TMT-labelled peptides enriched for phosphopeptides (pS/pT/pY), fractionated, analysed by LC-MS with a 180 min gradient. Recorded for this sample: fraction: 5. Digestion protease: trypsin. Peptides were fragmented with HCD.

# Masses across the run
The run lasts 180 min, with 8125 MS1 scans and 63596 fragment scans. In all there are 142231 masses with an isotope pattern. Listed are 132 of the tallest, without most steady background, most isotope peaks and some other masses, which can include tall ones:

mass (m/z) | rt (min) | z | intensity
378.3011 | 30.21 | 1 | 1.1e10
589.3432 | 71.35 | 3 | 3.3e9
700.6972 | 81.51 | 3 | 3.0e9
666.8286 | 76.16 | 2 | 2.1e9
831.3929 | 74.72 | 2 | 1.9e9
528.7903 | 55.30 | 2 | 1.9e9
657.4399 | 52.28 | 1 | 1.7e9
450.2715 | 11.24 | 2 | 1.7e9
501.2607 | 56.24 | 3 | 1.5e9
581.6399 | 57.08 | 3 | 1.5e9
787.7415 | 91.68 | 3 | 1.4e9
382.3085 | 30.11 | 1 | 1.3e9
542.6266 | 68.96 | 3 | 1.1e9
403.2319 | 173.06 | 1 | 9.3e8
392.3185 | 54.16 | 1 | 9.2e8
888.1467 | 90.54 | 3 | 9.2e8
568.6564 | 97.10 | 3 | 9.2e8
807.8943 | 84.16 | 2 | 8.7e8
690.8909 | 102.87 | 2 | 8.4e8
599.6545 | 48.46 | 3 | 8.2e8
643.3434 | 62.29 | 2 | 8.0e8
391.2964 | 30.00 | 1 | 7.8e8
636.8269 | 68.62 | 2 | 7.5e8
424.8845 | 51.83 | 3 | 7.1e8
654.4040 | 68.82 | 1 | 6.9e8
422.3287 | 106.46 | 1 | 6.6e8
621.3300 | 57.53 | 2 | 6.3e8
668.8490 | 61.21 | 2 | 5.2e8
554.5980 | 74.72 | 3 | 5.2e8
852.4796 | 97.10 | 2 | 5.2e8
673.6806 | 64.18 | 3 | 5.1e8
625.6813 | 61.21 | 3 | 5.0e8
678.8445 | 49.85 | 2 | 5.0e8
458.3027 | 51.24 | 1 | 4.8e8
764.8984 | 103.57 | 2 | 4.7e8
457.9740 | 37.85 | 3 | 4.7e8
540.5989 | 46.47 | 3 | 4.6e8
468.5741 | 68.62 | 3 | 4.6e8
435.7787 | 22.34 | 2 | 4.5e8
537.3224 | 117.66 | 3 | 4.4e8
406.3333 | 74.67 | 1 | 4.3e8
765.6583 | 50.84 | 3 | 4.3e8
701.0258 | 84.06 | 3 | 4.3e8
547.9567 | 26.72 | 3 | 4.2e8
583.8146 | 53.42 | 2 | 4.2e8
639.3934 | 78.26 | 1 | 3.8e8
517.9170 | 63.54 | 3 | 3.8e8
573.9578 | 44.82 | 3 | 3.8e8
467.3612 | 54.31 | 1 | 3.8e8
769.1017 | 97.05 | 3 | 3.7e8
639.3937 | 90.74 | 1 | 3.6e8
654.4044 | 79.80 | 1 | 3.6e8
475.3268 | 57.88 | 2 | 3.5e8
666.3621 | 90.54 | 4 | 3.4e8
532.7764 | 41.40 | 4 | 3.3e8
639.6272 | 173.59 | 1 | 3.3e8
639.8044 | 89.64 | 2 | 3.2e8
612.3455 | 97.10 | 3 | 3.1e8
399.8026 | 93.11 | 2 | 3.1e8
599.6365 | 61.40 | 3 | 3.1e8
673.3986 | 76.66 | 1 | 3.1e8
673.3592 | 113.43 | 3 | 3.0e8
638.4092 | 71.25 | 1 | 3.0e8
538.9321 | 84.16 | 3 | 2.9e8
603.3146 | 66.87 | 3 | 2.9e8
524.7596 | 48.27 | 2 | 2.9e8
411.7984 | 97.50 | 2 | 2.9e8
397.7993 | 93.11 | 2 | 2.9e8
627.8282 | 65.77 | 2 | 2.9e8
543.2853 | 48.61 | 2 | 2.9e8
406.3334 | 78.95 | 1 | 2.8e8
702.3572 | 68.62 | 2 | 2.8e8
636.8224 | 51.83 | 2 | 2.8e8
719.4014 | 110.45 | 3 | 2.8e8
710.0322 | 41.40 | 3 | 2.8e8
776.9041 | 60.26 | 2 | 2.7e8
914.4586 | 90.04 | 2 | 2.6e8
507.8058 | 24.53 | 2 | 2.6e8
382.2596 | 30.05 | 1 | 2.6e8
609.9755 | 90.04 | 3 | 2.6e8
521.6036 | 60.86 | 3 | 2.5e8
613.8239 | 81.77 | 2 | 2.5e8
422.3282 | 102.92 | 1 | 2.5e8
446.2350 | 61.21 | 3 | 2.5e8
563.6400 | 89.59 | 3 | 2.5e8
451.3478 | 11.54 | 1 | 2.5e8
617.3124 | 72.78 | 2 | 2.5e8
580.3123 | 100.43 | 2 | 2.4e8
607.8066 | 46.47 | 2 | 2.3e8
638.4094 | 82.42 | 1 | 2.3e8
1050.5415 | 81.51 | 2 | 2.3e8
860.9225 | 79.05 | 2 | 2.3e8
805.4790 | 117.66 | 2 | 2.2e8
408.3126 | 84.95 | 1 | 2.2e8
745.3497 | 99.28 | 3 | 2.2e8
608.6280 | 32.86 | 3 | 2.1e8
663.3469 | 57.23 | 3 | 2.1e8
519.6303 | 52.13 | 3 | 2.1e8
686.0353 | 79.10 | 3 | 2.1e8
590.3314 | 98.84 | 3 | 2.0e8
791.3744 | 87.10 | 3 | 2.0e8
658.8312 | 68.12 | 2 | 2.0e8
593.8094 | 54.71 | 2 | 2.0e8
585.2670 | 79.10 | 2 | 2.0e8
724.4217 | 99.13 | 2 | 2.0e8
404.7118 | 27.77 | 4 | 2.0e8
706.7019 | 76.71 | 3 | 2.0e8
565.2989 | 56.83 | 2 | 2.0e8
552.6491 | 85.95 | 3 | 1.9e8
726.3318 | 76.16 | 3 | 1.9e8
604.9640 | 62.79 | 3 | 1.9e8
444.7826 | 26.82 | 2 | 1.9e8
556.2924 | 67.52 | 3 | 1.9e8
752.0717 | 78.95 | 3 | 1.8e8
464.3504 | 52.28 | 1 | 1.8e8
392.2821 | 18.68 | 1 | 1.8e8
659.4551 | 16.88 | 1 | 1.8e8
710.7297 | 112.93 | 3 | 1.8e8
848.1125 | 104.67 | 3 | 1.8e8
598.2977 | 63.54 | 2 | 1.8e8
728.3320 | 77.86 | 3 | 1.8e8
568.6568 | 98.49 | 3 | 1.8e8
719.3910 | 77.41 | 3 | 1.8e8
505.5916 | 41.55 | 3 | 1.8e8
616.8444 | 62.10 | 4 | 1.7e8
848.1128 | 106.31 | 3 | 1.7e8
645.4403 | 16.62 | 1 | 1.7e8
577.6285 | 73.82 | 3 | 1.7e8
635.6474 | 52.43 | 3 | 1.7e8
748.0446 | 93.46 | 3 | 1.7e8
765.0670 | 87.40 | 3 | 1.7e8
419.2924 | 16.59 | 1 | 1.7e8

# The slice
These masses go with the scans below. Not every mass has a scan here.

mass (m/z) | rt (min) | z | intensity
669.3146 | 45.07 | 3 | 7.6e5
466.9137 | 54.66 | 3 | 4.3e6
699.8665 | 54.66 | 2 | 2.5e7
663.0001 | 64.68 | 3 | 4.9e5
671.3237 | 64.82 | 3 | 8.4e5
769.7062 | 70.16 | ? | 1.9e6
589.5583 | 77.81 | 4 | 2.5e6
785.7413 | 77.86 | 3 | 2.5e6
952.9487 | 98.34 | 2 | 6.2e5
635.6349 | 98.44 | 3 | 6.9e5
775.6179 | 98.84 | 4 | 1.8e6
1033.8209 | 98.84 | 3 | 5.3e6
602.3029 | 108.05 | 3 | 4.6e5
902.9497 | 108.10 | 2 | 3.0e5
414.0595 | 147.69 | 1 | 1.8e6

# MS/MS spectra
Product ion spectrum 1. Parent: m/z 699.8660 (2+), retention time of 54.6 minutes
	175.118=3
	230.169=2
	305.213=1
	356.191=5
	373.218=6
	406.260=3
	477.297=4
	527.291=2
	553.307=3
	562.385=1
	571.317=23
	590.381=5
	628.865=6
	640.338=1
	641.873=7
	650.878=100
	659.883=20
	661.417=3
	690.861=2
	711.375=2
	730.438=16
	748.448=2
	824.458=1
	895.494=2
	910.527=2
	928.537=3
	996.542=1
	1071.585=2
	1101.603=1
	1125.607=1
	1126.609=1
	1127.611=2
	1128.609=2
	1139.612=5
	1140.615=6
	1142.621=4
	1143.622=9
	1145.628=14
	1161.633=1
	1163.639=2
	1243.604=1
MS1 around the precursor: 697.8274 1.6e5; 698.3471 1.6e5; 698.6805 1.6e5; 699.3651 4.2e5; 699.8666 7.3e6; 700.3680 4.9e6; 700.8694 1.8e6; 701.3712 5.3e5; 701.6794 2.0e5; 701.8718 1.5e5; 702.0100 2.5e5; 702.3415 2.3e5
Fragment matches: 175.118 y(1) +R, 373.218 y(3) +PT, 571.317 y(5) +PT, 406.260 b(1) +[TMTpro]-T, 477.297 b(2) +A, 590.381 b(3) +L, 661.417 b(4) +A, 356.191 y(3)-NH3, 553.307 y(5)-H2O, 640.338 y(6)-H3PO4, 711.375 y(7)-H3PO4, 824.458 y(8)-H3PO4, 895.494 y(9)-H3PO4, 730.438 b(5)-H3PO4, 928.537 b(7)-H3PO4, 562.385 a(3), 650.878 p-H3PO4++, 690.861 p-H2O++, 305.213 intact tag
Peptide matches:
1) [TMTpro]-TALAS[Phospho]PTPTR, probability 90%
2) [TMTpro]-TALASPT[Phospho]PTR, probability 10%
Positional isomers that this scan does not fully resolve.

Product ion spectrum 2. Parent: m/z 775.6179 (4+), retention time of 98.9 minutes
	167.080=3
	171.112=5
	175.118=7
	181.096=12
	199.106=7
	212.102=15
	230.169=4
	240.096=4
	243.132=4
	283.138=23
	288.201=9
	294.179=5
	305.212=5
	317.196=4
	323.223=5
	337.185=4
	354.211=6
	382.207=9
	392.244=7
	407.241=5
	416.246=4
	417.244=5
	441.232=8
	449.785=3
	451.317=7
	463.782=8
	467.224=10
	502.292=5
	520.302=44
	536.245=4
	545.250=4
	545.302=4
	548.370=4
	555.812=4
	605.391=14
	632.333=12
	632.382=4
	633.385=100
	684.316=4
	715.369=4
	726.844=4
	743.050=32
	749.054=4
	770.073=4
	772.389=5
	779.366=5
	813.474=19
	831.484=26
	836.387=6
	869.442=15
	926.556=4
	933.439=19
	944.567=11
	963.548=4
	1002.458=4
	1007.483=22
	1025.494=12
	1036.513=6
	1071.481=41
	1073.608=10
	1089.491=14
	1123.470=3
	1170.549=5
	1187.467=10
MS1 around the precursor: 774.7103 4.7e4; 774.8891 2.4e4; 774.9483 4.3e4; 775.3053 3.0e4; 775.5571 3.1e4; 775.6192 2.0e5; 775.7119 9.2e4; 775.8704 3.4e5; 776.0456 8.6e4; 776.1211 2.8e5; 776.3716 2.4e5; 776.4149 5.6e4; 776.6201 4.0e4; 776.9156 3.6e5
Fragment matches: 175.118 y(1) +R, 288.201 y(2) +L, 417.244 y(3) +E, 545.302 y(4) +Q, 632.333 y(5) +S, 779.366 y(6) +M[Oxidation], 836.387 y(7) +G, 933.439 y(8) +P, 467.224 y(8)++, 1187.467 y(10) +SS[Phospho], 392.244 b(1) +[TMTpro]-S, 520.302 b(2) +Q, 633.385 b(3) +L, 831.484 b(5) +PT, 944.567 b(6) +L, 1073.608 b(7) +E, 715.369 y(6)-CH4SO, 772.389 y(7)-CH4SO, 869.442 y(8)-CH4SO, 1002.458 y(9)-H3PO4, 1089.491 y(10)-H3PO4, 1123.470 y(10)-CH4SO, 545.250 y(10)-H3PO4++, 502.292 b(2)-H2O, 813.474 b(5)-H2O, 926.556 b(6)-H2O, 605.391 a(3), 171.112 AV internal, 181.096 PT-H2O internal, 199.106 PT internal, 212.102 PN internal, 243.132 LE internal, 283.138 PNA internal, 382.207 PNAV internal, 441.232 PTLE internal, 684.316 PTLEQD internal, 305.212 intact tag
Peptide matches:
1) [TMTpro]-SQLPTLEQDGGTPNAVSS[Phospho]PGM[Oxidation]SQELR, probability 95%

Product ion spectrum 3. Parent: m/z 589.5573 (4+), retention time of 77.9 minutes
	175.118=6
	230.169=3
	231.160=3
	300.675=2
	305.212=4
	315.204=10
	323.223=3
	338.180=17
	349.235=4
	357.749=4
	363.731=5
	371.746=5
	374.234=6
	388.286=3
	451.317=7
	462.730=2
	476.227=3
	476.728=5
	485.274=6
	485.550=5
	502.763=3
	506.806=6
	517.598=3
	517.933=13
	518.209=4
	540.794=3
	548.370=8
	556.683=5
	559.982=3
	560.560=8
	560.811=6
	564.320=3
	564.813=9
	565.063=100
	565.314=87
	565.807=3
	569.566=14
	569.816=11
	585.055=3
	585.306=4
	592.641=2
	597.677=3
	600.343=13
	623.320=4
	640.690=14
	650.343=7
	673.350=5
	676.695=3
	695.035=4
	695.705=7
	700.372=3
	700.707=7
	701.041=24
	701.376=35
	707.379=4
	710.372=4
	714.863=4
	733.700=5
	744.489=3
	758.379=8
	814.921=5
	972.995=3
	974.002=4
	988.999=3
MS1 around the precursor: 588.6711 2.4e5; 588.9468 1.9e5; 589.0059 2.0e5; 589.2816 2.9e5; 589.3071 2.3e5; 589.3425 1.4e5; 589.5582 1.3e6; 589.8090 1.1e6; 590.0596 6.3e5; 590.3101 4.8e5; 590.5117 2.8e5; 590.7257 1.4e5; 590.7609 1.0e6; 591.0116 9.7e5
Fragment matches: 175.118 y(1) +R, 338.180 y(2) +Y, 506.806 y(5)++ +K[TMTpro]IE, 564.320 y(6)++ +D, 650.343 y(8)++ +GD, 714.863 y(9)++ +E, 758.379 y(10)++ +S, 814.921 y(11)++ +I, 231.160 b(1)++ +[TMTpro]-R, 592.641 b(10)+++, 673.350 b(12)+++ +IE, 315.204 b(3)-H3PO4++, 371.746 b(4)-H3PO4++, 565.807 b(8)-H3PO4++, 623.320 b(9)-H3PO4++, 565.063 p-H3PO4++++, 585.055 p-H2O++++, 585.306 p-NH3++++, 305.212 intact tag, 565.314 p-H3PO4++++ isotope
Peptide matches:
1) [TMTpro]-RVS[Phospho]ISEGDDK[TMTpro]IEYR, probability 95%

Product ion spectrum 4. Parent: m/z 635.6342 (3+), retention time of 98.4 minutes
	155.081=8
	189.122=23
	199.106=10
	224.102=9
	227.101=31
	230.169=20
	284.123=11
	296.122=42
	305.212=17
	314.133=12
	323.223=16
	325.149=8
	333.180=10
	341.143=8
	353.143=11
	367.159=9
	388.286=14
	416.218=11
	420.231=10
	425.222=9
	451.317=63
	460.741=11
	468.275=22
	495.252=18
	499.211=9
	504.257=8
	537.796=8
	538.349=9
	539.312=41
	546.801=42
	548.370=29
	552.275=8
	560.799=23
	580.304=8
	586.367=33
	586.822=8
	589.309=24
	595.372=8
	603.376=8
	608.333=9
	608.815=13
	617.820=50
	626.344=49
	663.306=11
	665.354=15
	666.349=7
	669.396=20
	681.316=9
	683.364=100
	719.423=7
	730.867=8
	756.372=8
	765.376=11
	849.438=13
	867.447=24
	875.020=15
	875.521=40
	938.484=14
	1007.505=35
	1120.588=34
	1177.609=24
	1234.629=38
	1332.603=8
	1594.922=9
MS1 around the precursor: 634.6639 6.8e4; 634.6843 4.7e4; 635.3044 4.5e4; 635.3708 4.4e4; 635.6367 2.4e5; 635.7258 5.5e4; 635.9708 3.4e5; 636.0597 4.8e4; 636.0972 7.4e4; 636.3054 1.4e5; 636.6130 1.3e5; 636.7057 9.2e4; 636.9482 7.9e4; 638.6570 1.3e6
Fragment matches: 189.122 y(2) +VA, 468.275 b(1) +[TMTpro]-Y, 539.312 b(2) +A, 626.344 b(3) +S, 683.364 b(4) +G, 867.447 b(6) +PS, 938.484 b(7) +A, 1332.603 b(11), 608.333 b(3)-H2O, 665.354 b(4)-H2O, 849.438 b(6)-H2O, 1007.505 b(8)-H3PO4, 1120.588 b(9)-H3PO4, 1177.609 b(10)-H3PO4, 1234.629 b(11)-H3PO4, 284.123 GPE internal, 296.122 PES-H2O internal, 314.133 PES internal, 341.143 GGPE internal, 305.212 intact tag
Peptide matches:
1) [TMTpro]-YASGPSAS[Phospho]LGGPESAVA, probability 95%

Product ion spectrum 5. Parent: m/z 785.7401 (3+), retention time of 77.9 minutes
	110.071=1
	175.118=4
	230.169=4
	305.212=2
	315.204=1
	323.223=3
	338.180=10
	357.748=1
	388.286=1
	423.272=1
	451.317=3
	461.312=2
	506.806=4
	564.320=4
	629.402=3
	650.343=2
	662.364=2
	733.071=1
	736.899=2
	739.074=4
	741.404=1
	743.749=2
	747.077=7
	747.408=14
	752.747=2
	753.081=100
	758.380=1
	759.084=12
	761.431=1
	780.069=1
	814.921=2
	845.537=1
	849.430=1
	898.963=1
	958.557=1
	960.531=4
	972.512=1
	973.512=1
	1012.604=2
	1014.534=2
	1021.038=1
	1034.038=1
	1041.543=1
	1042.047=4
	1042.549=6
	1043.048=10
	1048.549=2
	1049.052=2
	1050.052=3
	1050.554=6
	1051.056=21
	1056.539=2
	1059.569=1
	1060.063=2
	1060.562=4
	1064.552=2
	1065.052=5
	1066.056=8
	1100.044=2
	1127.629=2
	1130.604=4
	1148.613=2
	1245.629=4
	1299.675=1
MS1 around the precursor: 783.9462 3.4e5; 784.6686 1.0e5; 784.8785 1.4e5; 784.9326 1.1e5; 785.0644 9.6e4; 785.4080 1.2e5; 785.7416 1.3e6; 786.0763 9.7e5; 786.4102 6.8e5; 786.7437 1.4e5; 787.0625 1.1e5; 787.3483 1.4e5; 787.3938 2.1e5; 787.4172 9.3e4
Same neutral mass as scan 3, in a different charge state and at about the same time. Recurring here: that scan's y(1), y(2), y(5)++, y(6)++, y(8)++, y(10)++ and y(11)++.
Fragment matches: 175.118 y(1) +R, 338.180 y(2) +Y, 1012.604 y(5) +K[TMTpro]IE, 506.806 y(5)++, 1127.629 y(6) +D, 564.320 y(6)++, 1299.675 y(8) +GD, 650.343 y(8)++, 758.380 y(10)++ +SE, 814.921 y(11)++ +I, 461.312 b(1) +[TMTpro]-R, 1056.539 b(6), 849.430 y(12)-H3PO4++, 898.963 y(13)-H3PO4++, 629.402 b(3)-H3PO4, 315.204 b(3)-H3PO4++, 958.557 b(6)-H3PO4, 1130.604 b(8)-H3PO4, 1245.629 b(9)-H3PO4, 960.531 b(12)-H3PO4++, 753.081 p-H3PO4+++, 780.069 p-NH3+++, 305.212 intact tag
Peptide matches:
1) [TMTpro]-RVS[Phospho]ISEGDDK[TMTpro]IEYR, probability 98%

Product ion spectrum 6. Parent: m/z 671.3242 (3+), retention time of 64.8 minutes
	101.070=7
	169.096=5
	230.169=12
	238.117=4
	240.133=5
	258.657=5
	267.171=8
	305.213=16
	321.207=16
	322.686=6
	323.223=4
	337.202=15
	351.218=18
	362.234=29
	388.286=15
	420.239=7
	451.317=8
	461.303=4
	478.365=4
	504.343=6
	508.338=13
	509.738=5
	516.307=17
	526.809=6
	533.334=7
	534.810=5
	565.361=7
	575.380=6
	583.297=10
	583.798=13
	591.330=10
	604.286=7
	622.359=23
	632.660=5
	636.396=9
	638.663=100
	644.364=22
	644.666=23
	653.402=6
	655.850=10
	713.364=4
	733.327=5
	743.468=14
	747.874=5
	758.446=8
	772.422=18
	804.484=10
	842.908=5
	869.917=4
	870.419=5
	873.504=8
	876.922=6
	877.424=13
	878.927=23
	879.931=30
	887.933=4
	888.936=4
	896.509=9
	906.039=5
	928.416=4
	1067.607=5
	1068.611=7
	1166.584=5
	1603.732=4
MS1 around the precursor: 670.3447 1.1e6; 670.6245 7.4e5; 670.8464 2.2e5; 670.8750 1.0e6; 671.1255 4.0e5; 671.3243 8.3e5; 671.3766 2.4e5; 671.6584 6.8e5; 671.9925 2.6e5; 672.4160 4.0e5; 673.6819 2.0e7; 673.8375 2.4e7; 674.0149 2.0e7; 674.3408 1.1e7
Fragment matches: 451.317 y(1) +K[TMTpro], 508.338 y(2) +G, 565.361 y(3) +G, 896.509 y(6) +PSF, 526.809 y(7)++ +R, 591.330 y(8)++ +E, 655.850 y(9)++ +E, 713.364 y(10)++ +D, 420.239 b(1) +[TMTpro]-D, 747.874 y(11)-H3PO4++, 604.286 b(3)-H3PO4, 733.327 b(4)-H3PO4, 509.738 b(6)-H3PO4++, 638.663 p-H3PO4+++, 305.213 intact tag
Peptide matches:
1) [TMTpro]-DS[Phospho]DEERPSFGGK[TMTpro], probability 98%

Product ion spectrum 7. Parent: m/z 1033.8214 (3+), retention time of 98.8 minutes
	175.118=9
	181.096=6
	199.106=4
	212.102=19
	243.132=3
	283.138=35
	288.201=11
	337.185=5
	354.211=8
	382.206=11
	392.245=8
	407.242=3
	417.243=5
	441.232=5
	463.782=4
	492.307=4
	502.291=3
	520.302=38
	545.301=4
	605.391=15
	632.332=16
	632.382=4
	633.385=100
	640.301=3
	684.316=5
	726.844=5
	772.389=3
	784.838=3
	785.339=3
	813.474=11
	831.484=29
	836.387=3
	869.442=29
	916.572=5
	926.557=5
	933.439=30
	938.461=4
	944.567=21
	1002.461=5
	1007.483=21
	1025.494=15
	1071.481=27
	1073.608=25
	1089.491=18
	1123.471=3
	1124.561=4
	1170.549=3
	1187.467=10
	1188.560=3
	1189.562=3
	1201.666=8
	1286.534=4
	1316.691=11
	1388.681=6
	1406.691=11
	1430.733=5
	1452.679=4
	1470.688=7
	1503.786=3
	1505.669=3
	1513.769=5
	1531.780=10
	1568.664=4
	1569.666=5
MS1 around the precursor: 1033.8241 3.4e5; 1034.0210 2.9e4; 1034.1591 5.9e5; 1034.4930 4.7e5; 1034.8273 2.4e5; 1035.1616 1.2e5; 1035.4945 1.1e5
The same neutral mass as scan 2, at another charge and at about the same time. Shared peaks include that scan's y(1), y(2), y(3), y(4), y(5), y(7), y(8) and y(10).
Fragment matches: 175.118 y(1) +R, 288.201 y(2) +L, 417.243 y(3) +E, 545.301 y(4) +Q, 632.332 y(5) +S, 836.387 y(7) +GM[Oxidation], 933.439 y(8) +P, 1187.467 y(10) +SS[Phospho], 1286.534 y(11) +V, 1568.664 y(14) +PNA, 784.838 y(14)++, 392.245 b(1) +[TMTpro]-S, 520.302 b(2) +Q, 633.385 b(3) +L, 831.484 b(5) +PT, 944.567 b(6) +L, 1073.608 b(7) +E, 1201.666 b(8) +Q, 1316.691 b(9) +D, 1430.733 b(11) +GG, 1531.780 b(12) +T, 772.389 y(7)-CH4SO, 869.442 y(8)-CH4SO, 1002.461 y(9)-H3PO4, 1089.491 y(10)-H3PO4, 1123.471 y(10)-CH4SO, 1188.560 y(11)-H3PO4, 1470.688 y(14)-H3PO4, 502.291 b(2)-H2O, 813.474 b(5)-H2O, 926.557 b(6)-H2O, 1513.769 b(12)-H2O, 492.307 a(2), 605.391 a(3), 916.572 a(6), 1503.786 a(12), 181.096 PT-H2O internal, 199.106 PT internal, 212.102 PN internal, 243.132 LE internal, 283.138 PNA internal, 382.206 PNAV internal, 441.232 PTLE internal, 684.316 PTLEQD internal, 785.339 y(14)++ isotope, 1189.562 y(11)-H3PO4 isotope, 1569.666 y(14) isotope
Peptide matches:
1) [TMTpro]-SQLPTLEQDGGTPNAVSS[Phospho]PGM[Oxidation]SQELR, probability 98%

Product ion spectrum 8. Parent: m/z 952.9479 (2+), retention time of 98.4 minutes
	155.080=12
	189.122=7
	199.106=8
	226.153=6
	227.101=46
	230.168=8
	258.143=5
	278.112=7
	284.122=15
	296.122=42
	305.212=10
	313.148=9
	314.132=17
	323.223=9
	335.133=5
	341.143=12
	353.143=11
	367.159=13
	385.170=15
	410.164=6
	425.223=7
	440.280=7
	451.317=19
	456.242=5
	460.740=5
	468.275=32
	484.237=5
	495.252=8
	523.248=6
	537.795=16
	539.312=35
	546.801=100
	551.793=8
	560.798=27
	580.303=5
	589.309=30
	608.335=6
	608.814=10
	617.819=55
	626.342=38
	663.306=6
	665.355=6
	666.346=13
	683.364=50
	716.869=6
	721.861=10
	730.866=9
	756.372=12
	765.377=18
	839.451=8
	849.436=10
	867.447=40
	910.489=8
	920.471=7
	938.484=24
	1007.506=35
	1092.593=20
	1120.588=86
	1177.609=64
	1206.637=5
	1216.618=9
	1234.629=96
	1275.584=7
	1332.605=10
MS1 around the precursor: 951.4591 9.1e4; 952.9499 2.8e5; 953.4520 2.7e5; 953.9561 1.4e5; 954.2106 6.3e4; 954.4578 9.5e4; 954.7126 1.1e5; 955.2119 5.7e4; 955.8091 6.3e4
The same neutral mass as scan 4, at another charge and at about the same time. Shared peaks include scan 4's b(1), b(2), b(3), b(4), b(6), b(7), b(11) and y(2).
Fragment matches: 189.122 y(2) +VA, 468.275 b(1) +[TMTpro]-Y, 539.312 b(2) +A, 626.342 b(3) +S, 683.364 b(4) +G, 867.447 b(6) +PS, 938.484 b(7) +A, 1275.584 b(10) +S[Phospho]LG, 1332.605 b(11) +G, 608.335 b(3)-H2O, 665.355 b(4)-H2O, 849.436 b(6)-H2O, 920.471 b(7)-H2O, 1007.506 b(8)-H3PO4, 1120.588 b(9)-H3PO4, 1177.609 b(10)-H3PO4, 1234.629 b(11)-H3PO4, 440.280 a(1), 839.451 a(6), 910.489 a(7), 155.080 GP internal, 199.106 PE-CO internal, 227.101 PE internal, 258.143 SAV internal, 284.122 GPE internal, 296.122 PES-H2O internal, 313.148 ASGP internal, 314.132 PES internal, 341.143 GGPE internal, 385.170 PESA internal, 484.237 PESAV internal, 305.212 intact tag
Peptide matches:
1) [TMTpro]-YASGPSAS[Phospho]LGGPESAVA, probability 99%

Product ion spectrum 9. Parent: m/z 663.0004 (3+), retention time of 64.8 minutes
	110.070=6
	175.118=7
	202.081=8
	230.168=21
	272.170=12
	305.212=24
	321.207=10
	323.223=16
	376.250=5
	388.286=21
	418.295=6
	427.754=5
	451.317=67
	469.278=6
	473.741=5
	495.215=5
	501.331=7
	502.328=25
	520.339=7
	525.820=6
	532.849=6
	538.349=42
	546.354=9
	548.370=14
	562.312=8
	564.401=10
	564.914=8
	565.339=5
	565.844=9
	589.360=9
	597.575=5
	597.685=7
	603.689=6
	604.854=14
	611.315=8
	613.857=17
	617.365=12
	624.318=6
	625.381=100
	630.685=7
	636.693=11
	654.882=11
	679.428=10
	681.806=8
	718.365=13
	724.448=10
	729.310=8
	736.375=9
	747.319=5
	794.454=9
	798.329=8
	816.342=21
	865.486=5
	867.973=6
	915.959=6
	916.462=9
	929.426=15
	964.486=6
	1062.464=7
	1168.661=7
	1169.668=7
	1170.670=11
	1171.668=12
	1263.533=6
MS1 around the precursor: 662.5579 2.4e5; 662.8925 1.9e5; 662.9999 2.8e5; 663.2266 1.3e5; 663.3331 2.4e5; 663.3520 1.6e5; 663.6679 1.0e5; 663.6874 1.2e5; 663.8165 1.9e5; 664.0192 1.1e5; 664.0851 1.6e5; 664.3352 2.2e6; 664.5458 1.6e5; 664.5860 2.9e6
Fragment matches: 451.317 y(1) +K[TMTpro], 538.349 y(2) +S, 625.381 y(3) +S, 724.448 y(4) +V, 747.319 b(4), 1062.464 b(7) +SID, 1263.533 b(9) +SN, 520.339 y(2)-H2O, 562.312 b(3)-H3PO4, 729.310 b(4)-H2O, 736.375 b(5)-H3PO4, 816.342 b(5)-H2O, 929.426 b(6)-H2O, 964.486 b(7)-H3PO4, 305.212 intact tag
Peptide matches:
1) [TMTpro]-SS[Phospho]TSSIDSNVSSK[TMTpro], probability 55%
2) [TMTpro]-S[Phospho]STSSIDSNVSSK[TMTpro], probability 25%
3) [TMTpro]-SST[Phospho]SSIDSNVSSK[TMTpro], probability 10%
Positional isomers that this scan does not fully resolve.

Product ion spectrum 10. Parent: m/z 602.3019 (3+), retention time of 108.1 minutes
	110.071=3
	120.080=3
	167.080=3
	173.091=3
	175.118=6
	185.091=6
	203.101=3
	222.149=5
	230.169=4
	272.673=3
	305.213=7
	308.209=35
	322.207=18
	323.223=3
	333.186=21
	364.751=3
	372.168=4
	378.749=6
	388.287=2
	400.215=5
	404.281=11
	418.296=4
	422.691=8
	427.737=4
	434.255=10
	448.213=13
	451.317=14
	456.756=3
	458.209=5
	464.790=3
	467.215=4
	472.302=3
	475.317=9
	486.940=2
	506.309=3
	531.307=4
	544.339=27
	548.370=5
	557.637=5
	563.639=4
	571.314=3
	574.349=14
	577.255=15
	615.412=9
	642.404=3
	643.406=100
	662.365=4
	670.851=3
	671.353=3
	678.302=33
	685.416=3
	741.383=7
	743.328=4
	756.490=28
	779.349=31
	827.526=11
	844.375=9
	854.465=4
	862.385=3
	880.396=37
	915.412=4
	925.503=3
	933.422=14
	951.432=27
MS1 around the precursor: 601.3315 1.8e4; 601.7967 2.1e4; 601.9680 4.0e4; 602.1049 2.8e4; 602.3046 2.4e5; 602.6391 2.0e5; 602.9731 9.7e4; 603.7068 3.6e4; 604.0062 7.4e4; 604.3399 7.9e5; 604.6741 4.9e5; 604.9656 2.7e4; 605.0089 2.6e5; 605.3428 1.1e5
Fragment matches: 175.118 y(1) +R, 333.186 y(3) +TG, 448.213 y(4) +D, 577.255 y(5) +E, 678.302 y(6) +T, 779.349 y(7) +T, 880.396 y(8) +T, 951.432 y(9) +A, 404.281 b(1) +[TMTpro]-V, 475.317 b(2) +A, 741.383 b(4) +S[Phospho]V, 854.465 b(5) +L, 925.503 b(6) +A, 862.385 y(8)-H2O, 933.422 y(9)-H2O, 467.215 y(9)-H2O++, 544.339 b(3)-H3PO4, 643.406 b(4)-H3PO4, 756.490 b(5)-H3PO4, 827.526 b(6)-H3PO4, 173.091 AT internal, 185.091 TT-H2O internal, 203.101 TT internal, 305.213 intact tag
Peptide matches:
1) [TMTpro]-VAS[Phospho]VLATTTEDTGR, probability 99%

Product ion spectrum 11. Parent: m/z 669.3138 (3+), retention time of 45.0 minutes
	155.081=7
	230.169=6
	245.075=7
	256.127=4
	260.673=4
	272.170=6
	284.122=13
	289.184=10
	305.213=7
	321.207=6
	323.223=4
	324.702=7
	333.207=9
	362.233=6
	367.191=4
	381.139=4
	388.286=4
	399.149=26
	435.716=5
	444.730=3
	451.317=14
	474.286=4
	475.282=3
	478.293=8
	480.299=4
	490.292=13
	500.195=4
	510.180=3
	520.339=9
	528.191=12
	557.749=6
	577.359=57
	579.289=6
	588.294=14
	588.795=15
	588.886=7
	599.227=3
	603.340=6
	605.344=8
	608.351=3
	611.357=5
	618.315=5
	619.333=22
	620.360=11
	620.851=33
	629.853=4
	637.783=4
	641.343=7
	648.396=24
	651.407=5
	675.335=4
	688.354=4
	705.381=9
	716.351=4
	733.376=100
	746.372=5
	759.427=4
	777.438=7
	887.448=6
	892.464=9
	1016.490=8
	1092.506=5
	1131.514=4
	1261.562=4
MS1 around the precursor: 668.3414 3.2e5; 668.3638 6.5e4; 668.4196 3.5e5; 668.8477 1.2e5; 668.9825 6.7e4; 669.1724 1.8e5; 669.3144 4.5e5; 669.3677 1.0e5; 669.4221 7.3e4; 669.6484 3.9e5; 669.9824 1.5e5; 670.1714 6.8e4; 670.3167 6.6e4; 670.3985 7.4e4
Fragment matches: 451.317 y(1) +K[TMTpro], 618.315 y(2) +S[Phospho], 675.335 y(3) +G, 746.372 y(4) +A, 362.233 b(1) +[TMTpro]-G, 490.292 b(2) +Q, 619.333 b(3) +E, 733.376 b(4) +N, 887.448 b(6) +PG, 1016.490 b(7) +E, 1131.514 b(8) +D, 520.339 y(2)-H3PO4, 260.673 y(2)-H3PO4++, 577.359 y(3)-H3PO4, 289.184 y(3)-H3PO4++, 648.396 y(4)-H3PO4, 324.702 y(4)-H3PO4++, 777.438 y(5)-H3PO4, 892.464 y(6)-H3PO4, 588.294 y(9)-H3PO4++, 716.351 b(4)-NH3, 705.381 a(4), 155.081 PG internal, 245.075 ED internal, 284.122 PGE internal, 399.149 PGED internal, 528.191 PGEDE internal, 599.227 PGEDEA internal, 305.213 intact tag, 588.795 y(9)-H3PO4++ isotope
Peptide matches:
1) [TMTpro]-GQENPGEDEAGS[Phospho]K[TMTpro], probability 99%

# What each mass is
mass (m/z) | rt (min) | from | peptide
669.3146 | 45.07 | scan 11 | [TMTpro]-GQENPGEDEAGS[Phospho]K[TMTpro]
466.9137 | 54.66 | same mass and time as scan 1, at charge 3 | [TMTpro]-TALAS[Phospho]PTPTR (site uncertain)
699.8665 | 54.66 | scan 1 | [TMTpro]-TALAS[Phospho]PTPTR (site uncertain)
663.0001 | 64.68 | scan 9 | [TMTpro]-SS[Phospho]TSSIDSNVSSK[TMTpro] (site uncertain)
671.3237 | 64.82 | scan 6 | [TMTpro]-DS[Phospho]DEERPSFGGK[TMTpro]
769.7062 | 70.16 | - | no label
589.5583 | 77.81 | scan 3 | [TMTpro]-RVS[Phospho]ISEGDDK[TMTpro]IEYR
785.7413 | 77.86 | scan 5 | [TMTpro]-RVS[Phospho]ISEGDDK[TMTpro]IEYR
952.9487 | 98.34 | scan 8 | [TMTpro]-YASGPSAS[Phospho]LGGPESAVA
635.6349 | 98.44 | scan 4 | [TMTpro]-YASGPSAS[Phospho]LGGPESAVA
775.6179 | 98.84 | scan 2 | [TMTpro]-SQLPTLEQDGGTPNAVSS[Phospho]PGM[Oxidation]SQELR
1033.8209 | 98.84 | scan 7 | [TMTpro]-SQLPTLEQDGGTPNAVSS[Phospho]PGM[Oxidation]SQELR
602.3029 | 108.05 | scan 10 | [TMTpro]-VAS[Phospho]VLATTTEDTGR
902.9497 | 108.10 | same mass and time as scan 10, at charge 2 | [TMTpro]-VAS[Phospho]VLATTTEDTGR
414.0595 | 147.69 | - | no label